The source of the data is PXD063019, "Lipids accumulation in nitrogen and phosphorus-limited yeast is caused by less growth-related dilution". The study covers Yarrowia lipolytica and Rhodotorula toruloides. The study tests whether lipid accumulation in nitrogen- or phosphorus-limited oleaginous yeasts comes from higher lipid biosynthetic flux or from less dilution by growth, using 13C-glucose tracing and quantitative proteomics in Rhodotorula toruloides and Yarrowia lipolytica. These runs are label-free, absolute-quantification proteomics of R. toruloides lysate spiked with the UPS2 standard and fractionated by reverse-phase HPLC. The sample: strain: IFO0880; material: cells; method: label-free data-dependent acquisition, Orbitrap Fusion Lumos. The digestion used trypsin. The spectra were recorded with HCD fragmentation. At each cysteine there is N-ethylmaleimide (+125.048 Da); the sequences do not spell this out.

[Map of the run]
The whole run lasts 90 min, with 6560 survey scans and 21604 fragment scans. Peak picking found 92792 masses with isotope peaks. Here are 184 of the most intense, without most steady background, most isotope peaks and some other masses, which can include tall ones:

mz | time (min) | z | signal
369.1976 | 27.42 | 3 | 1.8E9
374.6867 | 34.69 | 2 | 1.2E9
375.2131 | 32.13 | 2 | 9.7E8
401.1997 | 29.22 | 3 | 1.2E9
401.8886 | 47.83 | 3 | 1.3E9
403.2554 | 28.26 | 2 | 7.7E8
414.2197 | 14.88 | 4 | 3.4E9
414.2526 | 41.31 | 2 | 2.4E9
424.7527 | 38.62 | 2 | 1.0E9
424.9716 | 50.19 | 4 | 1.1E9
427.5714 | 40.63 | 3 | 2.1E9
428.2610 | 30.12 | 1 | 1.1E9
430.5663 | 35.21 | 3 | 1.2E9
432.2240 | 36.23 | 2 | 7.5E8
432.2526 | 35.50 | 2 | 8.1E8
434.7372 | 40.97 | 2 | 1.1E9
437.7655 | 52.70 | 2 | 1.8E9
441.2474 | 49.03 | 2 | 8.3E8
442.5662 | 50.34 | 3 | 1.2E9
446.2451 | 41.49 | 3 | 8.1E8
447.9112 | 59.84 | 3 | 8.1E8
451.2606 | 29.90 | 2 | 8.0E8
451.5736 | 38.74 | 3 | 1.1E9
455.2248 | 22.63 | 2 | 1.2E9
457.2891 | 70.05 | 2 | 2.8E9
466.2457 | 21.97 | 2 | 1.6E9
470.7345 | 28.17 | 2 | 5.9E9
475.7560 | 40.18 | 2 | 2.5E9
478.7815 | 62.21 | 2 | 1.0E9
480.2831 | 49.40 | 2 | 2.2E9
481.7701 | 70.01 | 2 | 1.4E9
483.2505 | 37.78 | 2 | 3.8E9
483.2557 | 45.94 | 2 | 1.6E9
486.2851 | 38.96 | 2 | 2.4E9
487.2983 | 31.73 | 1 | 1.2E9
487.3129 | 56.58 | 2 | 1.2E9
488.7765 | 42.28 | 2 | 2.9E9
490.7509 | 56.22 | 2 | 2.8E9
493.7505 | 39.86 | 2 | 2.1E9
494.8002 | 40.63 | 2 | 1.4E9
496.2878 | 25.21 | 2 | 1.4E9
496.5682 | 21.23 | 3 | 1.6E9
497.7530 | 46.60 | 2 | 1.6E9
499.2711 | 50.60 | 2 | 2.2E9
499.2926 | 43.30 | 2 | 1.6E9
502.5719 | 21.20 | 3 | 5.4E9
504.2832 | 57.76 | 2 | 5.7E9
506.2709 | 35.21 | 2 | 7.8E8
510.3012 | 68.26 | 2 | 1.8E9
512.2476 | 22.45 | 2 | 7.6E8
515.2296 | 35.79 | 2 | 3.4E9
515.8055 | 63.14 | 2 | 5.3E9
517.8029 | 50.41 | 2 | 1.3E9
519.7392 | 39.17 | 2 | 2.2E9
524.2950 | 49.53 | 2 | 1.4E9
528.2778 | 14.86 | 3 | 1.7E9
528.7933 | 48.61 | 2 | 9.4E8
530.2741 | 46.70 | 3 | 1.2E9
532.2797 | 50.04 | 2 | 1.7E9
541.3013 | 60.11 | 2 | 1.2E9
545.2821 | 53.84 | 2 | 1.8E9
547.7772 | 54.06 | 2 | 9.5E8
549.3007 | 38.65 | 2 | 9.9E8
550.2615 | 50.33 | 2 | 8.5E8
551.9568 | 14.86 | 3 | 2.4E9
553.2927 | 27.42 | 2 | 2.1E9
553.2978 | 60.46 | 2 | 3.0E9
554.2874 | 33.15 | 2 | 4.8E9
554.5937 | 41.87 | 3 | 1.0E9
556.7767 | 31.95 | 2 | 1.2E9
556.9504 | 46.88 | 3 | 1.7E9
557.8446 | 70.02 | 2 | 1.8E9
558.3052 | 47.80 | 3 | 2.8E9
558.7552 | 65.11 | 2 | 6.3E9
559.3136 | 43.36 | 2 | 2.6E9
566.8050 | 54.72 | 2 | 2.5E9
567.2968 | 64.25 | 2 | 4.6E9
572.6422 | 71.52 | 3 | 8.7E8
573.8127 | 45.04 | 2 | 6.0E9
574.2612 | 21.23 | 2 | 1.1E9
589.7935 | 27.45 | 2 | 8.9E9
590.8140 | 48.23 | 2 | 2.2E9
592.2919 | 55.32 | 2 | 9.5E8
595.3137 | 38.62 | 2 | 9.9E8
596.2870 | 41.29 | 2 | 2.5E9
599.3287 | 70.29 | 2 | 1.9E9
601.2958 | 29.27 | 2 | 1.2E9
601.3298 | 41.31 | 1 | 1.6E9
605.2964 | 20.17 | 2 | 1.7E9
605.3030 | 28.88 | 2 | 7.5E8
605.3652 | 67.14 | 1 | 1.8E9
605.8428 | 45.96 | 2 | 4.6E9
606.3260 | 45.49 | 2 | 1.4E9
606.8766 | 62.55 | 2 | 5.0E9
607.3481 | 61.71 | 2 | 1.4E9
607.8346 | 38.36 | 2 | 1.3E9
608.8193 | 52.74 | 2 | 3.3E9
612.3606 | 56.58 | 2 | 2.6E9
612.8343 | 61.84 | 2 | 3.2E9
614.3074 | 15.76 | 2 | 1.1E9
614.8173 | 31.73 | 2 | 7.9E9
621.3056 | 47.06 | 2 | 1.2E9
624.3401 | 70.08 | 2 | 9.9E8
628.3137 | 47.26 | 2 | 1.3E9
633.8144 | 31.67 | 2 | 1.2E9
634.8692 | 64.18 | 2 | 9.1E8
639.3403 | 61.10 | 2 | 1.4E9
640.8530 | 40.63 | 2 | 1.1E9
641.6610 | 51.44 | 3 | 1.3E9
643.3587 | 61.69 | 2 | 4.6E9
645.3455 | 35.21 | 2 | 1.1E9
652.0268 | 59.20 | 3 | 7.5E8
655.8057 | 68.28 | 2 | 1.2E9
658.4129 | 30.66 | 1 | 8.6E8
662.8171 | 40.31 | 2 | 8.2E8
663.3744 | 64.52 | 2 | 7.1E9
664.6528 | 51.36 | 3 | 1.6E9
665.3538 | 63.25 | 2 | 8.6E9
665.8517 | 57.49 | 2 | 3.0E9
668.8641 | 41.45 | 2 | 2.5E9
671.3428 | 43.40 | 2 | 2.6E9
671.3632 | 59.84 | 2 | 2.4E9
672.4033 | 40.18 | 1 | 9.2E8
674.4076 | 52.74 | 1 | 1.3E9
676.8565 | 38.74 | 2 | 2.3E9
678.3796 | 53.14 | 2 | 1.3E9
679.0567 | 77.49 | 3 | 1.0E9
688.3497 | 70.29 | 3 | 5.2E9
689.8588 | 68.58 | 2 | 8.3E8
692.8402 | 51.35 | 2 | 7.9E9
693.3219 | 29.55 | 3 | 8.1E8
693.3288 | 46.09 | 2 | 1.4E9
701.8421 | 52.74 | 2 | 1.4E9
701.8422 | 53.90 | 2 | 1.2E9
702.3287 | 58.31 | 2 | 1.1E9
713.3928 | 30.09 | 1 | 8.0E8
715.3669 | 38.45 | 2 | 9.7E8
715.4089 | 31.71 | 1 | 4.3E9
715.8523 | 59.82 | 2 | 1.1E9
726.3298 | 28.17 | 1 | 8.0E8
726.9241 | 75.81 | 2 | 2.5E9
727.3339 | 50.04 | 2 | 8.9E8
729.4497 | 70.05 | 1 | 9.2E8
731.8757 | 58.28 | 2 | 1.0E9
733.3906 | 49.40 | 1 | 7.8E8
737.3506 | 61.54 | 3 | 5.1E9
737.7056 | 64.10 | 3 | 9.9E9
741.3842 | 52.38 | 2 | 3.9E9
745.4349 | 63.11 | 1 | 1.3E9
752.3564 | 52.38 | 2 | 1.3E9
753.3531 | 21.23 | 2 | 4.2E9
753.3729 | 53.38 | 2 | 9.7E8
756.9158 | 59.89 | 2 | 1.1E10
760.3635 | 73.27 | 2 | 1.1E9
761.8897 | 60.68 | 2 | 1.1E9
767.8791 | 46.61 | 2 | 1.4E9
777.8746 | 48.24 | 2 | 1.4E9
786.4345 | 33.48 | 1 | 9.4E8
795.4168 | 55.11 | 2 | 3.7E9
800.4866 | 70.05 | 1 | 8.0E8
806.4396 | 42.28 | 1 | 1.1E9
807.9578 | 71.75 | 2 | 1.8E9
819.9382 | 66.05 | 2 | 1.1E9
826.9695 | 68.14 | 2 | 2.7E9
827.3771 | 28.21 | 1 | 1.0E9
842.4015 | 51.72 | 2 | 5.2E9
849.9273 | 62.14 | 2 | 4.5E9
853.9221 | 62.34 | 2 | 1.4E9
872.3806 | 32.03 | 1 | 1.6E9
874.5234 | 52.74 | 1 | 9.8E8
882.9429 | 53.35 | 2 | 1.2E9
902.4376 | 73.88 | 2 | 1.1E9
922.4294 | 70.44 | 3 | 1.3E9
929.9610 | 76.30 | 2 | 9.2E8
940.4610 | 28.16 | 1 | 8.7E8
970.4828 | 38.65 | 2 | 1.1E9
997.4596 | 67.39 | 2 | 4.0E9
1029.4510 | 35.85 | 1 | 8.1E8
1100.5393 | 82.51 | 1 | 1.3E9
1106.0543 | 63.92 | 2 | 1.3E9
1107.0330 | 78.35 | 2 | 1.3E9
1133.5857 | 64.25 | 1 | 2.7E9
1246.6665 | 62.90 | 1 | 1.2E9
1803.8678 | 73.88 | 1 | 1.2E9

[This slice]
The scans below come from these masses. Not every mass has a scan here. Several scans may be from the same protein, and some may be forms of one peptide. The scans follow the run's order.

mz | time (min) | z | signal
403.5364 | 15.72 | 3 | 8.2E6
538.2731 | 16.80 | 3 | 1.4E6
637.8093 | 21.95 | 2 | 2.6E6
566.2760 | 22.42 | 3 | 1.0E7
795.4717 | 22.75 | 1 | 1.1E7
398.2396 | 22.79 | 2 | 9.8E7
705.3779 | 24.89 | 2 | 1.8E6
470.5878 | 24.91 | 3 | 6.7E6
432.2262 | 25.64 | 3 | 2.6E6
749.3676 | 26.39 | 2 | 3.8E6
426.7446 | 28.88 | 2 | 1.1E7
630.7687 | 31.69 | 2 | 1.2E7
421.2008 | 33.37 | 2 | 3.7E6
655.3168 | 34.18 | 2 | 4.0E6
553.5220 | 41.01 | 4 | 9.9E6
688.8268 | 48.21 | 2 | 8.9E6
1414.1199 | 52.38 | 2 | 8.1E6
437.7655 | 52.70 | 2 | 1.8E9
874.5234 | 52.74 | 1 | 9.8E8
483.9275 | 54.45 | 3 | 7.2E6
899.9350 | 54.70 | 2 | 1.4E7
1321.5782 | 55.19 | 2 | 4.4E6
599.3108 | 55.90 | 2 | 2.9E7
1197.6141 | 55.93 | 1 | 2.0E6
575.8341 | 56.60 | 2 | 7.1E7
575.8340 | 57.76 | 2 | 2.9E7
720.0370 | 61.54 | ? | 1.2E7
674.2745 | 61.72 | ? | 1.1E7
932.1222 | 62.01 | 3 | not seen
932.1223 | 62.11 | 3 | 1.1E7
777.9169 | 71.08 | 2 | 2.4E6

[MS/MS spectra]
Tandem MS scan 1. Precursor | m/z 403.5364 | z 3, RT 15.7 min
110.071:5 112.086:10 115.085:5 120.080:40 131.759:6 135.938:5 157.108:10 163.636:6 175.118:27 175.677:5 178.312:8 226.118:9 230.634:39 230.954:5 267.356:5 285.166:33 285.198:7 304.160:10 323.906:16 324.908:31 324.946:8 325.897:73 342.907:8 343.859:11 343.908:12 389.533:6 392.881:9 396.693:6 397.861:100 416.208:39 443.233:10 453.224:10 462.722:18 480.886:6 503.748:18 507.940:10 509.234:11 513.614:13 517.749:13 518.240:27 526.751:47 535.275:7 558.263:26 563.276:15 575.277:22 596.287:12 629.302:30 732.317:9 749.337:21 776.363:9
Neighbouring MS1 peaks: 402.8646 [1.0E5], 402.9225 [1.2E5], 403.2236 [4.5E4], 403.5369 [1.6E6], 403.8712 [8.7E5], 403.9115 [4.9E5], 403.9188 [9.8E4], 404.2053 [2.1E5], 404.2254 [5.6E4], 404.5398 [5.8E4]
Peptide: RQMFADRER
Confidence: 99%
Protein: BY PROTMAP: gi|472581792|gb|EMS19507.1| translation initiation factor eIF-4B [Rhodosporidium toruloides NP11] gi|647402528|emb|CDR48761.1| RHTO0S20e00826g1_1 [Rhodosporidium toruloides] (FGENESH: predicted gene_15.31, A0A0K3CMK3)
Fragment annotation:
| m/z | ion |
|---|---|
| 112.09 | imm R-NH3 |
| 120.08 | imm F |
| 157.11 | y1-H2O |
| 175.12 | y1 |
| 230.63 | y3++ |
| 285.17 | b2 |
| 304.16 | y2 |
| 397.86 | parent-NH3+++ |
| 416.21 | b3 |
| 443.23 | y3-NH3 |
| 453.22 | b7++ |
| 462.72 | y7++ |
| 509.23 | b8-NH3++ |
| 517.75 | b8++ |
| 518.24 | y8-NH3++ |
| 526.75 | y8++ |
| 558.26 | y4-NH3 |
| 563.28 | b4 |
| 629.30 | y5-NH3 |
| 732.32 | b6-NH3 |
| 749.34 | b6 |
| 776.36 | y6-NH3 |

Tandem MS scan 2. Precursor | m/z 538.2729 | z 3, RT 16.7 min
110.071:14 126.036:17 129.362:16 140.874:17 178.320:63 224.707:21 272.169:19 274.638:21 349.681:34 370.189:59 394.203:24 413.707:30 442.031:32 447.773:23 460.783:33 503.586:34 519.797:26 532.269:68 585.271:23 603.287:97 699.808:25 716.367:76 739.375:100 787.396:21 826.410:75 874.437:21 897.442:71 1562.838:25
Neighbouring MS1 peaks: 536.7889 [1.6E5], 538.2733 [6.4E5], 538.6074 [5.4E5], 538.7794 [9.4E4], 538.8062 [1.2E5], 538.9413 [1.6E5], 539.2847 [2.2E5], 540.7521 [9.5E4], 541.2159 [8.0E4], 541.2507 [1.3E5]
Peptide: RNSGSTLASPSHVGDK
Confidence: 90%
Protein: RHTO0S01e07008g1_1 (RHTO0S_01e07008g, A0A061AKD2)
Fragment annotation:
| m/z | ion |
|---|---|
| 110.07 | imm H |
| 349.68 | b7-H2O++ |
| 370.19 | y7++ |
| 394.20 | b8++ |
| 413.71 | y8++ |
| 532.27 | parent-H2O+++ |
| 585.27 | b6-H2O |
| 603.29 | b6 |
| 716.37 | b7 |
| 739.38 | y7 |
| 787.40 | b8 |
| 826.41 | y8 |
| 874.44 | b9 |
| 897.44 | y9 |

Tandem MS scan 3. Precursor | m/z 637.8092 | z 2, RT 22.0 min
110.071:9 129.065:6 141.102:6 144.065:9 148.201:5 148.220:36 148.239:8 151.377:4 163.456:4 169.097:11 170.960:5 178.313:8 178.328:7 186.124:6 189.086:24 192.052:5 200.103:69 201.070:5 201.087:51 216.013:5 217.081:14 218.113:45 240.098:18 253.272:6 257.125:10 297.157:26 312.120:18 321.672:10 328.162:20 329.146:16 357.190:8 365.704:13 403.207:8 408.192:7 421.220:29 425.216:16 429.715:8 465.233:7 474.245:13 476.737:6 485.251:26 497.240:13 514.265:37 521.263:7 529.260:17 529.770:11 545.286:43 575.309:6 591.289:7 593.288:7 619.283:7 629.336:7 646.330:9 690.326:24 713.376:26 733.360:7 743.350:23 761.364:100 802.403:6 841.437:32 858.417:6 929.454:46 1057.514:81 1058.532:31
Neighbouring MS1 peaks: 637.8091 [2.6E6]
Peptide: DTPPHAAAPAQQA
Confidence: 99%
Protein: BY PROTMAP: gi|472581792|gb|EMS19507.1| translation initiation factor eIF-4B [Rhodosporidium toruloides NP11] gi|647402528|emb|CDR48761.1| RHTO0S20e00826g1_1 [Rhodosporidium toruloides] (FGENESH: predicted gene_15.31, A0A0K3CMK3)
Fragment annotation:
| m/z | ion |
|---|---|
| 110.07 | imm H |
| 141.10 | int AP-CO |
| 169.10 | int AP |
| 189.09 | a2 |
| 200.10 | y2-H2O |
| 201.09 | y2-NH3 |
| 217.08 | b2 |
| 218.11 | y2 |
| 257.13 | int QQ |
| 297.16 | int PAQ |
| 328.16 | y3-H2O |
| 329.15 | y3-NH3 |
| 425.22 | int PAQQ |
| 429.72 | b9++ |
| 465.23 | b10++ |
| 497.24 | y5-NH3 |
| 514.27 | y5 |
| 521.26 | y11-NH3++ |
| 529.26 | b11++ |
| 529.77 | y11++ |
| 545.29 | int PPHAAA |
| 591.29 | a6 |
| 593.29 | b12++ |
| 619.28 | b6 |
| 690.33 | b7 |
| 743.35 | b8-H2O |
| 761.36 | b8 |
| 858.42 | b9 |
| 929.45 | b10 |
| 1057.51 | b11 |
| 1058.53 | y11 |

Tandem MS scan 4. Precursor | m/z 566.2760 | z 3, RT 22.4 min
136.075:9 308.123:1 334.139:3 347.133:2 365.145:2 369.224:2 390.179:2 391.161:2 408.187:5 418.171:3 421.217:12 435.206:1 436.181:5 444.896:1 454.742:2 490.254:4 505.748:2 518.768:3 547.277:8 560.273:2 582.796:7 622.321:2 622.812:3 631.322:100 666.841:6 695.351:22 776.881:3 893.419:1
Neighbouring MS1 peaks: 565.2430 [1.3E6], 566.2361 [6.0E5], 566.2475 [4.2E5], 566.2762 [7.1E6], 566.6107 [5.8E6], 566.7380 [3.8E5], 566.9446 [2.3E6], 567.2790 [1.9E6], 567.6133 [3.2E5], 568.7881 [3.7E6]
Peptide: SGYGAPAGGPGGEGGRPPR
Confidence: 99%
Protein: BY PROTMAP: gi|472581792|gb|EMS19507.1| translation initiation factor eIF-4B [Rhodosporidium toruloides NP11] gi|647402528|emb|CDR48761.1| RHTO0S20e00826g1_1 [Rhodosporidium toruloides] (FGENESH: predicted gene_15.31, A0A0K3CMK3)
Fragment annotation:
| m/z | ion |
|---|---|
| 136.08 | imm Y |
| 308.12 | b3 |
| 347.13 | b4-H2O |
| 365.15 | b4 |
| 369.22 | y3 |
| 408.19 | a5 |
| 418.17 | b5-H2O |
| 436.18 | b5 |
| 490.25 | y10++ |
| 518.77 | y11++ |
| 547.28 | y12++ |
| 560.27 | parent-H2O+++ |
| 582.80 | y13++ |
| 622.32 | y14-H2O++ |
| 622.81 | y14-NH3++ |
| 631.32 | y14++ |
| 666.84 | y15++ |
| 695.35 | y16++ |
| 776.88 | y17++ |

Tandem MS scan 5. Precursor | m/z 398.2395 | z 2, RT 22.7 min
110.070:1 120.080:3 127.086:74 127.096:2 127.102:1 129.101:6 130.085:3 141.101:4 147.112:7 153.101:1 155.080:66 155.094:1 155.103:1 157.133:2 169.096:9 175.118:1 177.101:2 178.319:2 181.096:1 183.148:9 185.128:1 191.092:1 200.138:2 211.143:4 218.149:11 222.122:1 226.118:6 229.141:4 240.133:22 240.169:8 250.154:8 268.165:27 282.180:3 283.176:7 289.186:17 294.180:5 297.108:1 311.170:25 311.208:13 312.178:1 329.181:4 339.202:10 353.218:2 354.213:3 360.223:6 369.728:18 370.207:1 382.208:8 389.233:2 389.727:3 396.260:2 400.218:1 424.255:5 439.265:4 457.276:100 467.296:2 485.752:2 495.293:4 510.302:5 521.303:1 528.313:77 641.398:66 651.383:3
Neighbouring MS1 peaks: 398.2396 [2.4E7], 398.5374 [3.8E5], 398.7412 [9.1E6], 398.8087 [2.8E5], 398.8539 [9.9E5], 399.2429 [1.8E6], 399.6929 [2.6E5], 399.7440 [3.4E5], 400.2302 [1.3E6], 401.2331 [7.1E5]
Peptide: GPLAPAAAK
Confidence: 99%
Protein: BY PROTMAP: gi|472581792|gb|EMS19507.1| translation initiation factor eIF-4B [Rhodosporidium toruloides NP11] gi|647402528|emb|CDR48761.1| RHTO0S20e00826g1_1 [Rhodosporidium toruloides] (FGENESH: predicted gene_15.31, A0A0K3CMK3)
Fragment annotation:
| m/z | ion |
|---|---|
| 127.09 | a2 |
| 129.10 | y1-H2O |
| 130.09 | y1-NH3 |
| 141.10 | int AP-CO |
| 147.11 | y1 |
| 155.08 | b2 |
| 157.13 | int LA-CO |
| 169.10 | int AP |
| 183.15 | int PL-CO |
| 185.13 | int LA |
| 200.14 | y2-H2O |
| 211.14 | int PL |
| 218.15 | y2 |
| 229.14 | y5++ |
| 240.13 | int APA |
| 240.17 | a3 |
| 250.15 | b3-H2O |
| 268.17 | b3 |
| 282.18 | int PLA |
| 289.19 | y3 |
| 311.17 | int APAA |
| 311.21 | a4 |
| 339.20 | b4 |
| 353.22 | int LAPA |
| 360.22 | y4 |
| 369.73 | y8++ |
| 389.23 | parent-H2O++ |
| 389.73 | parent-NH3++ |
| 457.28 | y5 |
| 521.30 | int PLAPAA |
| 528.31 | y6 |
| 641.40 | y7 |

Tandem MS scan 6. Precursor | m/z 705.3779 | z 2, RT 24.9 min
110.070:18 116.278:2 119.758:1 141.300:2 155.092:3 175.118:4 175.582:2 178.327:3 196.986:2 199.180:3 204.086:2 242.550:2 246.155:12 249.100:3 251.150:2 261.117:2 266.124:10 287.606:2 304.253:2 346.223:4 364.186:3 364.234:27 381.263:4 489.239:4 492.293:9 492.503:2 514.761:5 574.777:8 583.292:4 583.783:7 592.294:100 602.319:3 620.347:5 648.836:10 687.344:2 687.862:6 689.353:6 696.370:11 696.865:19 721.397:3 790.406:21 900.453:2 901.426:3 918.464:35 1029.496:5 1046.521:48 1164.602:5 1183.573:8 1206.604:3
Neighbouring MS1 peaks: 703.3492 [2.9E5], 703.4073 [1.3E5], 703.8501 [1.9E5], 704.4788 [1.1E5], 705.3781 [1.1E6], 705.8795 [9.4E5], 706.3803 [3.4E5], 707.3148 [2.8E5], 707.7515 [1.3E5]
Peptide: LLHQQTSLNEAR
Confidence: 99%
Protein: BY PROTMAP: gi|472587890|gb|EMS25386.1| transcriptional regulator Ngg1 [Rhodosporidium toruloides NP11] gi|647401606|emb|CDR47968.1| RHTO0S15e04324g1_1 [Rhodosporidium toruloides] (FGENESH: predicted gene_7.360, A0A0K3CEG7)
Fragment annotation:
| m/z | ion |
|---|---|
| 110.07 | imm H |
| 175.12 | y1 |
| 199.18 | a2 |
| 246.16 | y2 |
| 251.15 | int LH |
| 266.12 | int HQ |
| 346.22 | b3-H2O |
| 364.23 | b3 |
| 489.24 | y4 |
| 492.29 | b4 |
| 514.76 | y9-H2O++ |
| 583.29 | y10-H2O++ |
| 583.78 | y10-NH3++ |
| 592.29 | y10++ |
| 602.32 | y5 |
| 620.35 | b5 |
| 648.84 | y11++ |
| 689.35 | y6 |
| 696.37 | parent-H2O++ |
| 696.87 | parent-NH3++ |
| 721.40 | b6 |
| 790.41 | y7 |
| 900.45 | y8-H2O |
| 901.43 | y8-NH3 |
| 918.46 | y8 |
| 1029.50 | y9-NH3 |
| 1046.52 | y9 |
| 1164.60 | b10 |
| 1183.57 | y10 |

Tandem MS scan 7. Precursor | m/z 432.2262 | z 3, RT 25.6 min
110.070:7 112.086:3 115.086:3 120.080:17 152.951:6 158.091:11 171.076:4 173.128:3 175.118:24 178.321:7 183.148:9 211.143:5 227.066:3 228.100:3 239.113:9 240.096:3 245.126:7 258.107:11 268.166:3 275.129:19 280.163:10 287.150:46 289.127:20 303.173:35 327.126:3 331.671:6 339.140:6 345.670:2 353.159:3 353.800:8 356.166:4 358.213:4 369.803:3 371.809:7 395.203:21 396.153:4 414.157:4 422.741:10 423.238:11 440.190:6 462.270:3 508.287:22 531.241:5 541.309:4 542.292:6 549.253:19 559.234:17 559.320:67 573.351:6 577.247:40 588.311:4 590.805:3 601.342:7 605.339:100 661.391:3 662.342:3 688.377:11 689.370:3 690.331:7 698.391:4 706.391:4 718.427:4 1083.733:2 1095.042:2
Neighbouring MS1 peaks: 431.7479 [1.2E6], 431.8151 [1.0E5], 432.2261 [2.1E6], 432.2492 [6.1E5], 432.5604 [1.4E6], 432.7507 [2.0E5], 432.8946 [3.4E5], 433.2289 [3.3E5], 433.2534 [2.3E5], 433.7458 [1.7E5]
Peptide: THNSHIPLGYR
Confidence: 99%
Protein: Cation-transporting P-type ATPase N-terminal domain-containing protein (FGENESH: predicted gene_3.262, A0A0K3CBM8)
Fragment annotation:
| m/z | ion |
|---|---|
| 110.07 | imm H |
| 112.09 | imm R-NH3 |
| 158.09 | y1-NH3 |
| 175.12 | y1 |
| 183.15 | int IP-CO |
| 211.14 | int IP |
| 239.11 | b2 |
| 268.17 | int PLG |
| 289.13 | b5++ |
| 303.17 | y5++ |
| 339.14 | int HNS |
| 345.67 | b6++ |
| 353.16 | b3 |
| 395.20 | y3 |
| 440.19 | b4 |
| 508.29 | y4 |
| 549.25 | a5 |
| 559.23 | b5-H2O |
| 577.25 | b5 |
| 588.31 | y5-NH3 |
| 605.34 | y5 |
| 690.33 | b6 |
| 718.43 | y6 |

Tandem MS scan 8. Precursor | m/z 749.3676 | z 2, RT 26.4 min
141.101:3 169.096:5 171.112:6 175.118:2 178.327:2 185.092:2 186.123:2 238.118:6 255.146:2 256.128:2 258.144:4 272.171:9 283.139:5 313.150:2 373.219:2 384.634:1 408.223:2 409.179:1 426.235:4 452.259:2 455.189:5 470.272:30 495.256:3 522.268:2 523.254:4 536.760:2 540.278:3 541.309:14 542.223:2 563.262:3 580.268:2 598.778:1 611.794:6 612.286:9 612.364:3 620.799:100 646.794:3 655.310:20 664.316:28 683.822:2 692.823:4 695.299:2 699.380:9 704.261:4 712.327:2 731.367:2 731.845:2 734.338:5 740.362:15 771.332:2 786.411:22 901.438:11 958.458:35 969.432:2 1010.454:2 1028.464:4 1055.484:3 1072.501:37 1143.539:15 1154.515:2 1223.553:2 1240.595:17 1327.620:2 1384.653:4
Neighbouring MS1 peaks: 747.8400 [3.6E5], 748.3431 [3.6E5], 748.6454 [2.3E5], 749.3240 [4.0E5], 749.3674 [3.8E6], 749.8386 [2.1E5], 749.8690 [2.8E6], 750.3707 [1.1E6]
Peptide: IGSPANGDSSAAPTPR
Confidence: 99%
Protein: shikimate kinase (AAT19DRAFT_13706, A0A2T0ACC0)
Fragment annotation:
| m/z | ion |
|---|---|
| 141.10 | int PA-CO |
| 169.10 | int PA |
| 171.11 | b2 |
| 175.12 | y1 |
| 185.09 | int SP |
| 238.12 | int SPA-H2O |
| 255.15 | y2-NH3 |
| 256.13 | int SPA |
| 258.14 | b3 |
| 272.17 | y2 |
| 283.14 | int PAN |
| 313.15 | int GSPA |
| 373.22 | y3 |
| 408.22 | b5-H2O |
| 426.24 | b5 |
| 452.26 | y4-H2O |
| 455.19 | int PANGD |
| 470.27 | y4 |
| 522.27 | b6-H2O |
| 523.25 | b6-NH3 |
| 536.76 | y11++ |
| 540.28 | b6 |
| 541.31 | y5 |
| 542.22 | int PANGDS |
| 563.26 | y12-H2O++ |
| 580.27 | b7-NH3 |
| 611.79 | y13-H2O++ |
| 612.29 | y13-NH3++ |
| 620.80 | y13++ |
| 655.31 | y14-H2O++ |
| 664.32 | y14++ |
| 683.82 | y15-H2O++ |
| 692.82 | y15++ |
| 695.30 | b8-NH3 |
| 699.38 | y7 |
| 712.33 | b8 |
| 740.36 | parent-H2O++ |
| 786.41 | y8 |
| 901.44 | y9 |
| 958.46 | y10 |
| 1010.45 | b12-H2O |
| 1028.46 | b12 |
| 1055.48 | y11-NH3 |
| 1072.50 | y11 |
| 1143.54 | y12 |
| 1240.60 | y13 |
| 1327.62 | y14 |
| 1384.65 | y15 |

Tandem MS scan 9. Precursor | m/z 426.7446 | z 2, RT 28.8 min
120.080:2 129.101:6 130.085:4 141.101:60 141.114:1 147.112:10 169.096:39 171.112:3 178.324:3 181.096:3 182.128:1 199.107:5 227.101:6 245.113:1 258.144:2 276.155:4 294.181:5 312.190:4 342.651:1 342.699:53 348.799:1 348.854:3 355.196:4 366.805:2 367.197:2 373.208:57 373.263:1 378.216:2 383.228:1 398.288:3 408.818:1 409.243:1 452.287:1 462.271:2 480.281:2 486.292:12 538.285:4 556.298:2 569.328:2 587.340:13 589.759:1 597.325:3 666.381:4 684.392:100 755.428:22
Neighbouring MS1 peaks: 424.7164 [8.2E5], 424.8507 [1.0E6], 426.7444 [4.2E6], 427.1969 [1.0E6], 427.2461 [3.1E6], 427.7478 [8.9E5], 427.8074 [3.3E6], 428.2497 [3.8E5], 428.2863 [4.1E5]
Peptide: PAPTLPEK
Confidence: 99%
Protein: BY PROTMAP: gi|472581792|gb|EMS19507.1| translation initiation factor eIF-4B [Rhodosporidium toruloides NP11] gi|647402528|emb|CDR48761.1| RHTO0S20e00826g1_1 [Rhodosporidium toruloides] (FGENESH: predicted gene_15.31, A0A0K3CMK3)
Fragment annotation:
| m/z | ion |
|---|---|
| 129.10 | y1-H2O |
| 130.09 | y1-NH3 |
| 141.10 | a2 |
| 147.11 | y1 |
| 169.10 | b2 |
| 171.11 | int PT-CO |
| 181.10 | int PT-H2O |
| 199.11 | int PT |
| 227.10 | int PE |
| 258.14 | y2-H2O |
| 276.16 | y2 |
| 294.18 | int PTL-H2O |
| 312.19 | int PTL |
| 342.70 | y6++ |
| 355.20 | y3-H2O |
| 367.20 | b4 |
| 373.21 | y3 |
| 378.22 | y7++ |
| 383.23 | int APTL |
| 409.24 | int PTLP |
| 452.29 | a5 |
| 462.27 | b5-H2O |
| 480.28 | b5 |
| 486.29 | y4 |
| 538.29 | int PTLPE |
| 569.33 | y5-H2O |
| 587.34 | y5 |
| 666.38 | y6-H2O |
| 684.39 | y6 |
| 755.43 | y7 |

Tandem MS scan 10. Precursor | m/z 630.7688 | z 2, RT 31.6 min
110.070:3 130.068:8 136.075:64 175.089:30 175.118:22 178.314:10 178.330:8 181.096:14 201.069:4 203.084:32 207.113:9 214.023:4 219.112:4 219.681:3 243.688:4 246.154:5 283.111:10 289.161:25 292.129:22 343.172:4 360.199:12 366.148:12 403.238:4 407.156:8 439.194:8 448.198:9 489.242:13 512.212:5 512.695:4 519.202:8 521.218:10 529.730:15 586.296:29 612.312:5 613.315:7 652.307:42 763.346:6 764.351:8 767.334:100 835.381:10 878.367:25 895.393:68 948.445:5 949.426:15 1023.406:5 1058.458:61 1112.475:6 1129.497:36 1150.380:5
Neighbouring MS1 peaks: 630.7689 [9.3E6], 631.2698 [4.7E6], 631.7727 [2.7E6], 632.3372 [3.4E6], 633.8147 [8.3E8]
Peptide: MAYQDYENAR
Confidence: 99%
Protein: BY PROTMAP: gi|472587890|gb|EMS25386.1| transcriptional regulator Ngg1 [Rhodosporidium toruloides NP11] gi|647401606|emb|CDR47968.1| RHTO0S15e04324g1_1 [Rhodosporidium toruloides] (FGENESH: predicted gene_7.360, A0A0K3CEG7)
Fragment annotation:
| m/z | ion |
|---|---|
| 136.08 | imm Y |
| 175.09 | a2 |
| 175.12 | y1 |
| 203.08 | b2 |
| 246.15 | y2 |
| 292.13 | int YQ |
| 343.17 | y3-NH3 |
| 360.20 | y3 |
| 366.15 | b3 |
| 407.16 | int YQD |
| 439.19 | y7-H2O++ |
| 448.20 | y7++ |
| 489.24 | y4 |
| 521.22 | y8-NH3++ |
| 529.73 | y8++ |
| 652.31 | y5 |
| 767.33 | y6 |
| 878.37 | y7-NH3 |
| 895.39 | y7 |
| 1058.46 | y8 |
| 1112.48 | y9-NH3 |
| 1129.50 | y9 |

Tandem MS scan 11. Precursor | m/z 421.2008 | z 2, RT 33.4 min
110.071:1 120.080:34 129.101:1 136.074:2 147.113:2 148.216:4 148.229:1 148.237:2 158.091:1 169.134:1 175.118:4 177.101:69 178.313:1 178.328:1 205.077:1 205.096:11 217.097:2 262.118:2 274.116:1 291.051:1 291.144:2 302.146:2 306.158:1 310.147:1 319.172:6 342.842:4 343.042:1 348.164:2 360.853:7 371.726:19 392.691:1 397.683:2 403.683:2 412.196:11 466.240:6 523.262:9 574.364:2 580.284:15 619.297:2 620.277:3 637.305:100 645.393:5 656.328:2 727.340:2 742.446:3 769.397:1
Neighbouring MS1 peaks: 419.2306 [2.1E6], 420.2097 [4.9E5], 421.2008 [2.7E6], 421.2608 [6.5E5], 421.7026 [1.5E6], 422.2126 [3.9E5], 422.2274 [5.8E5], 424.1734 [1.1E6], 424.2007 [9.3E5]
Peptide: GFGGGFGSR
Confidence: 99%
Protein: BY PROTMAP: gi|472581792|gb|EMS19507.1| translation initiation factor eIF-4B [Rhodosporidium toruloides NP11] gi|647402528|emb|CDR48761.1| RHTO0S20e00826g1_1 [Rhodosporidium toruloides] (FGENESH: predicted gene_15.31, A0A0K3CMK3)
Fragment annotation:
| m/z | ion |
|---|---|
| 120.08 | imm F |
| 158.09 | y1-NH3 |
| 175.12 | y1 |
| 177.10 | a2 |
| 205.10 | b2 |
| 262.12 | b3 |
| 302.15 | y3-NH3 |
| 310.15 | y7-H2O++ |
| 319.17 | y3 |
| 392.69 | y8++ |
| 412.20 | parent-H2O++ |
| 466.24 | y4 |
| 523.26 | y5 |
| 580.28 | y6 |
| 619.30 | y7-H2O |
| 620.28 | y7-NH3 |
| 637.31 | y7 |

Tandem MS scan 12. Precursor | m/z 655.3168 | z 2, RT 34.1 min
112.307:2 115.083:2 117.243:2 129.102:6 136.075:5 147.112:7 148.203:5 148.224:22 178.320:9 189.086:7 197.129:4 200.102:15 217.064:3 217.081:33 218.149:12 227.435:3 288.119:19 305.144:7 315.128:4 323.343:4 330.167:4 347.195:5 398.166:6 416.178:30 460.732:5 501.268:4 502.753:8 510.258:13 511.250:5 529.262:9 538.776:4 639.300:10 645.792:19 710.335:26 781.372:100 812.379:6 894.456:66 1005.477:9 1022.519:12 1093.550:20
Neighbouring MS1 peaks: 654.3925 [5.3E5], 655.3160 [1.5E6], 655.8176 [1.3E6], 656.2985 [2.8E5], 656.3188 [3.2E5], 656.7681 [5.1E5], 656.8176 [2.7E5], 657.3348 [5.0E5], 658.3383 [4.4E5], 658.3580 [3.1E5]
Peptide: TDAQIAAEYEAK
Confidence: 99%
Protein: Coiled-coil domain-containing protein 55 (DUF2040)-domain containing protein (FGENESH: predicted gene_3.530, A0A0K3CBF3)
Fragment annotation:
| m/z | ion |
|---|---|
| 129.10 | y1-H2O |
| 136.08 | imm Y |
| 147.11 | y1 |
| 189.09 | a2 |
| 200.10 | int AQ |
| 217.08 | b2 |
| 218.15 | y2 |
| 288.12 | b3 |
| 315.13 | int DAQ |
| 330.17 | y3-NH3 |
| 347.20 | y3 |
| 398.17 | b4-H2O |
| 416.18 | b4 |
| 501.27 | a5 |
| 502.75 | y9-H2O++ |
| 510.26 | y4 |
| 511.25 | b5-H2O |
| 529.26 | b5 |
| 639.30 | y5 |
| 710.34 | y6 |
| 781.37 | y7 |
| 894.46 | y8 |
| 1005.48 | y9-NH3 |
| 1022.52 | y9 |
| 1093.55 | y10 |

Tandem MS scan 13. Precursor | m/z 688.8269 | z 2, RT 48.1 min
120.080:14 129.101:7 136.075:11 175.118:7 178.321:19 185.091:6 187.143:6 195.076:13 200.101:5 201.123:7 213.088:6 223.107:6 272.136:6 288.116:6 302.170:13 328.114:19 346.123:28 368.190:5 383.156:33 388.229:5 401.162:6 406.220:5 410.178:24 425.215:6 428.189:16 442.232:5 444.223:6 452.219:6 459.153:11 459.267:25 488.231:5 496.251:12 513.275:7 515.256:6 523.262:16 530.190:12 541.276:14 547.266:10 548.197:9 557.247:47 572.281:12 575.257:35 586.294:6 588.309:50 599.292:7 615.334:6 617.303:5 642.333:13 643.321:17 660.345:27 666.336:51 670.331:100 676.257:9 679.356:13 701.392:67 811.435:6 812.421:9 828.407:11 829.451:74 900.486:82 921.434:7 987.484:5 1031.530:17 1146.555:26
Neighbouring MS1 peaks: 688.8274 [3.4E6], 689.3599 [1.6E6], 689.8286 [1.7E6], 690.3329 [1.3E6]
Peptide: ETDMAQLEANVR
Confidence: 99%
Protein: Elongation factor 1-beta (FGENESH: predicted gene_11.260, A0A0K3CLT6)
Fragment annotation:
| m/z | ion |
|---|---|
| 175.12 | y1 |
| 200.10 | int AQ |
| 213.09 | b2-H2O |
| 328.11 | b3-H2O |
| 346.12 | b3 |
| 388.23 | y3 |
| 406.22 | y7-H2O++ |
| 442.23 | y8-NH3++ |
| 444.22 | int MAQL |
| 459.15 | b4-H2O |
| 459.27 | y4 |
| 530.19 | b5-H2O |
| 548.20 | b5 |
| 588.31 | y5 |
| 676.26 | b6 |
| 701.39 | y6 |
| 811.44 | y7-H2O |
| 812.42 | y7-NH3 |
| 829.45 | y7 |
| 900.49 | y8 |
| 1031.53 | y9 |
| 1146.56 | y10 |

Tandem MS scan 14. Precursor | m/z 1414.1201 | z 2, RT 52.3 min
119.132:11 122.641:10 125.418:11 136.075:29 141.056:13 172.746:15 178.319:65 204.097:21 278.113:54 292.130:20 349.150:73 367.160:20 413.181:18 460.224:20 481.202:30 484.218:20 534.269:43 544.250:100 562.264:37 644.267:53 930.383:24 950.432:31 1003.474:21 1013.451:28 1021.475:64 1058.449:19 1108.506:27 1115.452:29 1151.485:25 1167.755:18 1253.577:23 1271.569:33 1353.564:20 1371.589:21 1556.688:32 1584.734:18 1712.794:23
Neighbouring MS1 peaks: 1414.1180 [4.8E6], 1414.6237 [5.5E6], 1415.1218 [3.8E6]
Peptide: GVGAGGYPQYASYGQQQGQQSAYGGYAN
Confidence: 99%
Protein: RNA polymerase II degradation factor 1 (FGENESH: predicted gene_17.105, A0A0K3CVP8)
Fragment annotation:
| m/z | ion |
|---|---|
| 136.08 | imm Y |
| 204.10 | y2 |
| 278.11 | int GGY |
| 292.13 | int QY |
| 349.15 | y3-H2O |
| 367.16 | y3 |
| 481.20 | y5 |
| 534.27 | a7 |
| 544.25 | b7-H2O |
| 562.26 | b7 |
| 644.27 | y6 |
| 930.38 | y9 |
| 950.43 | b10 |
| 1003.47 | b11-H2O |
| 1021.48 | b11 |
| 1058.45 | y10 |
| 1108.51 | b12 |
| 1253.58 | b13-H2O |
| 1271.57 | b13 |
| 1353.56 | y13-H2O |
| 1371.59 | y13 |
| 1556.69 | y15 |
| 1584.73 | b16 |
| 1712.79 | b17 |

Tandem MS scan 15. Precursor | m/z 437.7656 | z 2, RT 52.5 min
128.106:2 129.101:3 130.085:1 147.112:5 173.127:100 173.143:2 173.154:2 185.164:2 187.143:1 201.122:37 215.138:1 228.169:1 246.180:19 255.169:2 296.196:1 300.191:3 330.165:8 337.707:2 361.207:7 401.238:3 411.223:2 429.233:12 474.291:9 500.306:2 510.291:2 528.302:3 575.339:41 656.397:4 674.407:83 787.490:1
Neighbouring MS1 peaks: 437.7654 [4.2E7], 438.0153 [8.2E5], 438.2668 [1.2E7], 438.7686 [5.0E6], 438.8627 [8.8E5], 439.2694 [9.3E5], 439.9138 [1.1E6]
Peptide: SLVTLDVK
Confidence: 95%
Runners-up: SIVTLDVK, probability 5%
Protein: Elongation factor 1-beta (FGENESH: predicted gene_11.260, A0A0K3CLT6)
Fragment annotation, assuming the first:
| m/z | ion |
|---|---|
| 129.10 | y1-H2O |
| 130.09 | y1-NH3 |
| 147.11 | y1 |
| 173.13 | a2 |
| 187.14 | int TL-CO |
| 201.12 | b2 |
| 215.14 | int TL |
| 228.17 | y2-H2O |
| 246.18 | y2 |
| 300.19 | b3 |
| 330.17 | int TLD |
| 337.71 | y6++ |
| 361.21 | y3 |
| 401.24 | b4 |
| 429.23 | int VTLD |
| 474.29 | y4 |
| 575.34 | y5 |
| 656.40 | y6-H2O |
| 674.41 | y6 |
| 787.49 | y7 |

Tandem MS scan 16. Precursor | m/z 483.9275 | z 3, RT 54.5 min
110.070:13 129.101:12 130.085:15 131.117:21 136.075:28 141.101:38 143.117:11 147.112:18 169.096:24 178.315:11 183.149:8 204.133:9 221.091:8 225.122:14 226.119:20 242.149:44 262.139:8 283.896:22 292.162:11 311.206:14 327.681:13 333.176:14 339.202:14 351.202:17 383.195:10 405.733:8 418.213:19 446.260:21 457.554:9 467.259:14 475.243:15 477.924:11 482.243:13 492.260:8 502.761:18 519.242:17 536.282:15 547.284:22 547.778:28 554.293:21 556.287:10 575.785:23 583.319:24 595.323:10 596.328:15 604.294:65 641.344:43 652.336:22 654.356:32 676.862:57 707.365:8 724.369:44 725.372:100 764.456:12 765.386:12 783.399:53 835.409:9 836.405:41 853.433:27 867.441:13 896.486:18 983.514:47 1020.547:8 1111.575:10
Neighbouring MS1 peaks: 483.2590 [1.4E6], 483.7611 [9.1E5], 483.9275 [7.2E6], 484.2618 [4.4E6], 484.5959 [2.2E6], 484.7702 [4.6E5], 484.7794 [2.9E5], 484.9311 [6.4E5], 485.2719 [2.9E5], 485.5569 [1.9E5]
Peptide: PAGLQSLEAHLADK
Confidence: 99%
Protein: Elongation factor 1-beta (FGENESH: predicted gene_11.260, A0A0K3CLT6)
Fragment annotation:
| m/z | ion |
|---|---|
| 110.07 | imm H |
| 129.10 | y1-H2O |
| 130.09 | y1-NH3 |
| 141.10 | a2 |
| 147.11 | y1 |
| 169.10 | b2 |
| 226.12 | b3 |
| 242.15 | int LQ |
| 262.14 | y2 |
| 292.16 | y5++ |
| 311.21 | a4 |
| 327.68 | y6++ |
| 333.18 | y3 |
| 339.20 | b4 |
| 383.20 | y7-H2O++ |
| 446.26 | y4 |
| 467.26 | b5 |
| 477.92 | parent-H2O+++ |
| 492.26 | y9++ |
| 502.76 | b10++ |
| 536.28 | b6-H2O |
| 547.28 | y10-H2O++ |
| 547.78 | y10-NH3++ |
| 554.29 | b6 |
| 556.29 | y10++ |
| 583.32 | y5 |
| 641.34 | y12++ |
| 652.34 | b13++ |
| 654.36 | y6 |
| 676.86 | y13++ |
| 765.39 | y7-H2O |
| 783.40 | y7 |
| 896.49 | y8 |
| 983.51 | y9 |
| 1111.58 | y10 |

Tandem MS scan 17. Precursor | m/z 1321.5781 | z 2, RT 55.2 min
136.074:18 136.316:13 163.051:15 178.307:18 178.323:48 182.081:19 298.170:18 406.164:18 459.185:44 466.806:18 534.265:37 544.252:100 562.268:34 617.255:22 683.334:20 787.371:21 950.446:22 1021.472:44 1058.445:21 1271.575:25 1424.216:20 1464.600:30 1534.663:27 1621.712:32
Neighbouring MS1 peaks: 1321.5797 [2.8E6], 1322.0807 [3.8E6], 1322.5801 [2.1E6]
Compared with scan 14, this peptide measures about 185.08 Da lighter. The peaks in common include that scan's b7, b10, b11 and b13. Shifted by that mass: scan 14's y3 to 182.08 (y1 here), y6 to 459.19 (y4 here).
Peptide: GVGAGGYPQYASYGQQQGQQSAYGGY
Confidence: 90%
Protein: RNA polymerase II degradation factor 1 (FGENESH: predicted gene_17.105, A0A0K3CVP8)
Fragment annotation:
| m/z | ion |
|---|---|
| 136.07 | imm Y |
| 182.08 | y1 |
| 459.19 | y4 |
| 534.27 | a7 |
| 544.25 | b7-H2O |
| 562.27 | b7 |
| 617.26 | y6 |
| 787.37 | b9 |
| 950.45 | b10 |
| 1021.47 | b11 |
| 1058.45 | y10 |
| 1271.58 | b13 |
| 1534.66 | y14 |
| 1621.71 | y15 |

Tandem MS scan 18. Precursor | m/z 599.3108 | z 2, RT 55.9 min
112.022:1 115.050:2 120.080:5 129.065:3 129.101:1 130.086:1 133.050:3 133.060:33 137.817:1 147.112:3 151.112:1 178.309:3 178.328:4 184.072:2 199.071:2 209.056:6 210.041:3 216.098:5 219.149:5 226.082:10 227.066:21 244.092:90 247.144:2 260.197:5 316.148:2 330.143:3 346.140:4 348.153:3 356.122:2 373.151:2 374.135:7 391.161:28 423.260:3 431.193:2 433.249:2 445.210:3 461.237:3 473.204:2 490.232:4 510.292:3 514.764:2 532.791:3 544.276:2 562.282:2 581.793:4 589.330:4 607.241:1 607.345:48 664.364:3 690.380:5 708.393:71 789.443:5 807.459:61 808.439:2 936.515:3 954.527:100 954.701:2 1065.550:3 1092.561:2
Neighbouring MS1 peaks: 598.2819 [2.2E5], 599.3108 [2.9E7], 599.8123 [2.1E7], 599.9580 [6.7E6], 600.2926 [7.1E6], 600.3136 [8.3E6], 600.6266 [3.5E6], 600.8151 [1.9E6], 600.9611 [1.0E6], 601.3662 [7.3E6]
Peptide: DQFVTPSYLK
Confidence: 99%
Protein: Coiled-coil domain-containing protein 55 (DUF2040)-domain containing protein (FGENESH: predicted gene_3.530, A0A0K3CBF3)
Fragment annotation:
| m/z | ion |
|---|---|
| 120.08 | imm F |
| 129.10 | y1-H2O |
| 130.09 | y1-NH3 |
| 147.11 | y1 |
| 216.10 | a2 |
| 219.15 | int FV-CO |
| 226.08 | b2-H2O |
| 227.07 | b2-NH3 |
| 244.09 | b2 |
| 247.14 | int FV |
| 260.20 | y2 |
| 330.14 | int PSY-H2O |
| 348.15 | int PSY |
| 373.15 | b3-H2O |
| 374.14 | b3-NH3 |
| 391.16 | b3 |
| 423.26 | y3 |
| 461.24 | int PSYL |
| 473.20 | b4-NH3 |
| 490.23 | b4 |
| 510.29 | y4 |
| 532.79 | y9-H2O++ |
| 589.33 | y5-H2O |
| 607.35 | y5 |
| 690.38 | y6-H2O |
| 708.39 | y6 |
| 789.44 | y7-H2O |
| 807.46 | y7 |
| 936.52 | y8-H2O |
| 954.53 | y8 |

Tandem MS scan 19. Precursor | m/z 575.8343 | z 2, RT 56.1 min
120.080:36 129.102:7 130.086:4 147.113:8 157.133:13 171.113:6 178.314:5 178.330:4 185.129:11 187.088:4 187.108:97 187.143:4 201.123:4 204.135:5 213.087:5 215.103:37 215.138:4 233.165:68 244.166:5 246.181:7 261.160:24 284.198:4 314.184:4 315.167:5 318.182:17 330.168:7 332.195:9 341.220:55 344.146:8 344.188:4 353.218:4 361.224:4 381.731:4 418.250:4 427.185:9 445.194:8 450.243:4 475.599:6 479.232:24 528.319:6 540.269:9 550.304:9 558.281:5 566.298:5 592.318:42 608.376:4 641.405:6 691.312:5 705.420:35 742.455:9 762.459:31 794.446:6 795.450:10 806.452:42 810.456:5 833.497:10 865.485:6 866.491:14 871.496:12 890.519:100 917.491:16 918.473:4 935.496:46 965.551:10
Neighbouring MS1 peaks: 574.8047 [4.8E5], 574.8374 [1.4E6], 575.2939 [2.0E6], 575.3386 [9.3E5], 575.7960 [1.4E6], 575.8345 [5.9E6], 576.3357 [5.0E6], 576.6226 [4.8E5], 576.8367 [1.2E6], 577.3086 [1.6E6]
Peptide: FLGAGPPGLPPK
Confidence: 99%
Protein: RNA polymerase II degradation factor 1 (FGENESH: predicted gene_17.105, A0A0K3CVP8)
Fragment annotation:
| m/z | ion |
|---|---|
| 120.08 | imm F |
| 129.10 | y1-H2O |
| 130.09 | y1-NH3 |
| 147.11 | y1 |
| 171.11 | int LG |
| 233.17 | a2 |
| 244.17 | y2 |
| 261.16 | b2 |
| 318.18 | b3 |
| 341.22 | y3 |
| 353.22 | y7++ |
| 381.73 | y8++ |
| 608.38 | y6 |
| 705.42 | y7 |
| 762.46 | y8 |
| 810.46 | b9 |
| 833.50 | y9 |
| 890.52 | y10 |

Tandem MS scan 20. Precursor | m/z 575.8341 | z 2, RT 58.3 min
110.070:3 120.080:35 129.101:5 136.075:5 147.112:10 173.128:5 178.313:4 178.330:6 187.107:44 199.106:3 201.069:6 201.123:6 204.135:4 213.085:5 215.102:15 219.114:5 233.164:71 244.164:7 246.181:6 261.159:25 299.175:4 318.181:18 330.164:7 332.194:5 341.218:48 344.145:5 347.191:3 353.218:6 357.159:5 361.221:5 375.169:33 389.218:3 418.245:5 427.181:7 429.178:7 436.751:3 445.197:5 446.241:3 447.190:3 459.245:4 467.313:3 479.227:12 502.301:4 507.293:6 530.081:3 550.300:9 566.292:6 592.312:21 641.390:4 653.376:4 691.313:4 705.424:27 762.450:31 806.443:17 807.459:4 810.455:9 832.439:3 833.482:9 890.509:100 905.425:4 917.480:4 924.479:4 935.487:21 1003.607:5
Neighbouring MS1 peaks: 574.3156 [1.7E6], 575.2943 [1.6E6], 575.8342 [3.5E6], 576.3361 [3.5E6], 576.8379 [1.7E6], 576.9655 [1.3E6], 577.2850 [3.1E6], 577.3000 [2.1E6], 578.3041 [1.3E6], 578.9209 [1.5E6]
The same precursor as scan 19, but 2 min later. The peaks in common include scan 19's y1, y2, y3, y7, y7++, y8, y9 and y10.
Peptide: FLGAGPPGLPPK
Confidence: 99%
Protein: RNA polymerase II degradation factor 1 (FGENESH: predicted gene_17.105, A0A0K3CVP8)
Fragment annotation:
| m/z | ion |
|---|---|
| 120.08 | imm F |
| 129.10 | y1-H2O |
| 147.11 | y1 |
| 233.16 | a2 |
| 244.16 | y2 |
| 261.16 | b2 |
| 318.18 | b3 |
| 341.22 | y3 |
| 353.22 | y7++ |
| 361.22 | a4 |
| 389.22 | b4 |
| 418.25 | a5 |
| 446.24 | b5 |
| 502.30 | y11++ |
| 705.42 | y7 |
| 762.45 | y8 |
| 810.46 | b9 |
| 833.48 | y9 |
| 890.51 | y10 |
| 1003.61 | y11 |

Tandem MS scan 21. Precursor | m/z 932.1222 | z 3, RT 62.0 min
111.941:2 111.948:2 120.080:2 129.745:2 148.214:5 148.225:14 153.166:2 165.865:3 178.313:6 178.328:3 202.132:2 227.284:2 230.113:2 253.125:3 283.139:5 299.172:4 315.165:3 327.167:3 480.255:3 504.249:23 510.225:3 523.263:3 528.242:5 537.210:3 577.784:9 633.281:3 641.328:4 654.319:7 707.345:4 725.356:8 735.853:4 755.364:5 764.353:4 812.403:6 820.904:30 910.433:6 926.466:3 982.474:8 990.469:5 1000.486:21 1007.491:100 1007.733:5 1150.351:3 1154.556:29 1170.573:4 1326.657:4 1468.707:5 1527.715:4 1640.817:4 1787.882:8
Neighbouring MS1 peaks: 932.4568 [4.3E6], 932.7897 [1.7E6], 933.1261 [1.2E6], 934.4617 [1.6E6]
Peptide: AVQTAFSHSAPTQSNLFPGQASSAFSR
Confidence: 90%
Protein: RNA polymerase II degradation factor 1 (FGENESH: predicted gene_17.105, A0A0K3CVP8)
Fragment annotation:
| m/z | ion |
|---|---|
| 120.08 | imm F |
| 230.11 | int QT |
| 283.14 | int PGQ |
| 299.17 | b3 |
| 315.17 | int SNL |
| 327.17 | int PTQ |
| 480.26 | y4 |
| 504.25 | y10++ |
| 528.24 | int PTQSN |
| 577.78 | y11++ |
| 641.33 | int PTQSNL |
| 654.32 | y6 |
| 707.35 | b14++ |
| 725.36 | y7 |
| 755.36 | b15-H2O++ |
| 764.35 | b15++ |
| 812.40 | b16-NH3++ |
| 820.90 | b16++ |
| 910.43 | y9 |
| 982.47 | b10-H2O |
| 990.47 | y10-NH3 |
| 1000.49 | b10 |
| 1007.49 | y10 |
| 1154.56 | y11 |
| 1326.66 | b13 |
| 1468.71 | y14 |
| 1527.72 | b15 |
| 1640.82 | b16 |
| 1787.88 | b17 |

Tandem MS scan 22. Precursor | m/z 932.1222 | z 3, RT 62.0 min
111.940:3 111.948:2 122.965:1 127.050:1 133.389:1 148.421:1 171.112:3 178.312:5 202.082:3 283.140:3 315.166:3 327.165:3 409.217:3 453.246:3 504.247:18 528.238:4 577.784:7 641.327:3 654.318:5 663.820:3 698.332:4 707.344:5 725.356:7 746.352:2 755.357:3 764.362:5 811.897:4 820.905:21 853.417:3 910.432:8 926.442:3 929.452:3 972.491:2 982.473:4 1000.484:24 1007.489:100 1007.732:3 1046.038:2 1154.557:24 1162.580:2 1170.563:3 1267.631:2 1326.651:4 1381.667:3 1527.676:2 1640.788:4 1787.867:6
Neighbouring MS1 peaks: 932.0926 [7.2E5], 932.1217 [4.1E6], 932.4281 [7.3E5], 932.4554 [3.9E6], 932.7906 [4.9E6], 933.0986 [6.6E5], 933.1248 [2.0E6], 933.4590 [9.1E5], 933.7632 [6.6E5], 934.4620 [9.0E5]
The same precursor as scan 21 and at about the same time. Recurring here: scan 21's b17, y6, y7, y9, y10, y10++, y11 and y11++.
Peptide: AVQTAFSHSAPTQSNLFPGQASSAFSR
Confidence: 99%
Protein: RNA polymerase II degradation factor 1 (FGENESH: predicted gene_17.105, A0A0K3CVP8)
Fragment annotation:
| m/z | ion |
|---|---|
| 171.11 | b2 |
| 202.08 | int SN |
| 283.14 | int PGQ |
| 315.17 | int SNL |
| 327.17 | int PTQ |
| 409.22 | y3 |
| 453.25 | b5-H2O |
| 504.25 | y10++ |
| 528.24 | int PTQSN |
| 577.78 | y11++ |
| 641.33 | int PTQSNL |
| 654.32 | y6 |
| 663.82 | b13++ |
| 698.33 | b14-H2O++ |
| 707.34 | b14++ |
| 725.36 | y7 |
| 755.36 | b15-H2O++ |
| 764.36 | b15++ |
| 811.90 | b16-H2O++ |
| 820.91 | b16++ |
| 853.42 | y8 |
| 910.43 | y9 |
| 926.44 | parent-NH3+++ |
| 929.45 | b9 |
| 972.49 | a10 |
| 982.47 | b10-H2O |
| 1000.48 | b10 |
| 1007.49 | y10 |
| 1154.56 | y11 |
| 1267.63 | y12 |
| 1326.65 | b13 |
| 1381.67 | y13 |
| 1640.79 | b16 |
| 1787.87 | b17 |

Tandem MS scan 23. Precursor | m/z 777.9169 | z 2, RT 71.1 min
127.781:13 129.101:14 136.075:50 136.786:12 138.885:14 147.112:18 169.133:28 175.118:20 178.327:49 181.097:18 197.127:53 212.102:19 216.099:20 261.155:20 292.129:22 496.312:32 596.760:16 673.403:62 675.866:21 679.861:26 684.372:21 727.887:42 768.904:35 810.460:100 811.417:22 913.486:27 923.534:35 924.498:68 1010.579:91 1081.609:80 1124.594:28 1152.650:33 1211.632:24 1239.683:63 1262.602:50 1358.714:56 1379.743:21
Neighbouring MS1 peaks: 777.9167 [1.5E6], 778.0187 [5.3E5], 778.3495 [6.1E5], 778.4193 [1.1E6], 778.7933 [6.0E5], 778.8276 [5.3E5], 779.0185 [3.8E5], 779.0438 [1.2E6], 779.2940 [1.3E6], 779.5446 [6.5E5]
Peptide: not identified

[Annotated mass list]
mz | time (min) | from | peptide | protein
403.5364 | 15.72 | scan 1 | RQMFADRER | BY PROTMAP: gi|472581792|gb|EMS19507.1| translation initiation factor eIF-4B [Rhodosporidium toruloides NP11] gi|647402528|emb|CDR48761.1| RHTO0S20e00826g1_1 [Rhodosporidium toruloides] (A0A0K3CMK3)
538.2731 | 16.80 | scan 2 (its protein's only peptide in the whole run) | RNSGSTLASPSHVGDK | RHTO0S01e07008g1_1 (A0A061AKD2) (rests on one peptide)
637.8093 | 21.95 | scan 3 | DTPPHAAAPAQQA | BY PROTMAP: gi|472581792|gb|EMS19507.1| translation initiation factor eIF-4B [Rhodosporidium toruloides NP11] gi|647402528|emb|CDR48761.1| RHTO0S20e00826g1_1 [Rhodosporidium toruloides] (A0A0K3CMK3)
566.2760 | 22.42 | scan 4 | SGYGAPAGGPGGEGGRPPR | BY PROTMAP: gi|472581792|gb|EMS19507.1| translation initiation factor eIF-4B [Rhodosporidium toruloides NP11] gi|647402528|emb|CDR48761.1| RHTO0S20e00826g1_1 [Rhodosporidium toruloides] (A0A0K3CMK3)
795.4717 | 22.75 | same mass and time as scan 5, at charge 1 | GPLAPAAAK | BY PROTMAP: gi|472581792|gb|EMS19507.1| translation initiation factor eIF-4B [Rhodosporidium toruloides NP11] gi|647402528|emb|CDR48761.1| RHTO0S20e00826g1_1 [Rhodosporidium toruloides] (A0A0K3CMK3)
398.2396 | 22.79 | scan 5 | GPLAPAAAK | BY PROTMAP: gi|472581792|gb|EMS19507.1| translation initiation factor eIF-4B [Rhodosporidium toruloides NP11] gi|647402528|emb|CDR48761.1| RHTO0S20e00826g1_1 [Rhodosporidium toruloides] (A0A0K3CMK3)
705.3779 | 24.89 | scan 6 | LLHQQTSLNEAR | BY PROTMAP: gi|472587890|gb|EMS25386.1| transcriptional regulator Ngg1 [Rhodosporidium toruloides NP11] gi|647401606|emb|CDR47968.1| RHTO0S15e04324g1_1 [Rhodosporidium toruloides] (A0A0K3CEG7)
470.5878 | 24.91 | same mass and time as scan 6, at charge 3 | LLHQQTSLNEAR | BY PROTMAP: gi|472587890|gb|EMS25386.1| transcriptional regulator Ngg1 [Rhodosporidium toruloides NP11] gi|647401606|emb|CDR47968.1| RHTO0S15e04324g1_1 [Rhodosporidium toruloides] (A0A0K3CEG7)
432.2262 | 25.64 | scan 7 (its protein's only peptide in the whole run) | THNSHIPLGYR | Cation-transporting P-type ATPase N-terminal domain-containing protein (A0A0K3CBM8) (rests on one peptide)
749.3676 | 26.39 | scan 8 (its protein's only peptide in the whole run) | IGSPANGDSSAAPTPR | shikimate kinase (A0A2T0ACC0) (rests on one peptide)
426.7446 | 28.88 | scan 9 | PAPTLPEK | BY PROTMAP: gi|472581792|gb|EMS19507.1| translation initiation factor eIF-4B [Rhodosporidium toruloides NP11] gi|647402528|emb|CDR48761.1| RHTO0S20e00826g1_1 [Rhodosporidium toruloides] (A0A0K3CMK3)
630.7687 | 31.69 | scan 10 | MAYQDYENAR | BY PROTMAP: gi|472587890|gb|EMS25386.1| transcriptional regulator Ngg1 [Rhodosporidium toruloides NP11] gi|647401606|emb|CDR47968.1| RHTO0S15e04324g1_1 [Rhodosporidium toruloides] (A0A0K3CEG7)
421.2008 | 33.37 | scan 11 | GFGGGFGSR | BY PROTMAP: gi|472581792|gb|EMS19507.1| translation initiation factor eIF-4B [Rhodosporidium toruloides NP11] gi|647402528|emb|CDR48761.1| RHTO0S20e00826g1_1 [Rhodosporidium toruloides] (A0A0K3CMK3)
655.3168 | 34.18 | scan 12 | TDAQIAAEYEAK | Coiled-coil domain-containing protein 55 (DUF2040)-domain containing protein (A0A0K3CBF3)
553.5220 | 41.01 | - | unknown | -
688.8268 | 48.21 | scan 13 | ETDMAQLEANVR | Elongation factor 1-beta (A0A0K3CLT6)
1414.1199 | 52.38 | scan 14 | GVGAGGYPQYASYGQQQGQQSAYGGYAN | RNA polymerase II degradation factor 1 (A0A0K3CVP8)
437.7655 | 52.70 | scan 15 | SLVTLDVK | Elongation factor 1-beta (A0A0K3CLT6)
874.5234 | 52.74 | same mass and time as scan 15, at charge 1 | SLVTLDVK | Elongation factor 1-beta (A0A0K3CLT6)
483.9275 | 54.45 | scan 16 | PAGLQSLEAHLADK | Elongation factor 1-beta (A0A0K3CLT6)
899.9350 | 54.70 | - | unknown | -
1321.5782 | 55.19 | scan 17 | GVGAGGYPQYASYGQQQGQQSAYGGY | RNA polymerase II degradation factor 1 (A0A0K3CVP8)
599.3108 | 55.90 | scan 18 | DQFVTPSYLK | Coiled-coil domain-containing protein 55 (DUF2040)-domain containing protein (A0A0K3CBF3)
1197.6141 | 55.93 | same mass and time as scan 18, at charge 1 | DQFVTPSYLK | Coiled-coil domain-containing protein 55 (DUF2040)-domain containing protein (A0A0K3CBF3)
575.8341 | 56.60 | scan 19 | FLGAGPPGLPPK | RNA polymerase II degradation factor 1 (A0A0K3CVP8)
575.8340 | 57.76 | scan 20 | FLGAGPPGLPPK | RNA polymerase II degradation factor 1 (A0A0K3CVP8)
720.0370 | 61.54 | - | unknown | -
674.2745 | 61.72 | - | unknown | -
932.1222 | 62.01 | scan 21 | AVQTAFSHSAPTQSNLFPGQASSAFSR | RNA polymerase II degradation factor 1 (A0A0K3CVP8)
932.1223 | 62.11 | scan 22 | AVQTAFSHSAPTQSNLFPGQASSAFSR | RNA polymerase II degradation factor 1 (A0A0K3CVP8)
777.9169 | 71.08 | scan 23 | unknown | -

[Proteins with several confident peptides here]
- Scans 1, 3, 4, 5, 9 and 11: 6 peptides of BY PROTMAP: gi|472581792|gb|EMS19507.1| translation initiation factor eIF-4B [Rhodosporidium toruloides NP11] gi|647402528|emb|CDR48761.1| RHTO0S20e00826g1_1 [Rhodosporidium toruloides] (FGENESH: predicted gene_15.31, A0A0K3CMK3). These scans cover residues 243-261, 293-301, 325-333, 401-408, 430-438 and 452-464 of its 501 residues.
- Scans 6 and 10: 2 peptides of BY PROTMAP: gi|472587890|gb|EMS25386.1| transcriptional regulator Ngg1 [Rhodosporidium toruloides NP11] gi|647401606|emb|CDR47968.1| RHTO0S15e04324g1_1 [Rhodosporidium toruloides] (FGENESH: predicted gene_7.360, A0A0K3CEG7). These scans cover residues 542-553 and 565-574 of its 702 residues.
- Scans 12 and 18: 2 peptides of Coiled-coil domain-containing protein 55 (DUF2040)-domain containing protein (FGENESH: predicted gene_3.530, A0A0K3CBF3). These scans cover residues 151-160 and 230-241 of its 384 residues.
- Scans 13, 15 and 16: 3 peptides of Elongation factor 1-beta (FGENESH: predicted gene_11.260, A0A0K3CLT6). These scans cover residues 9-22, 139-146 and 151-162 of its 222 residues.
- Scans 14, 17, 19, 20, 21 and 22: 4 peptides of RNA polymerase II degradation factor 1 (FGENESH: predicted gene_17.105, A0A0K3CVP8). These scans cover residues 372-383, 478-504 and 776-803 of its 815 residues.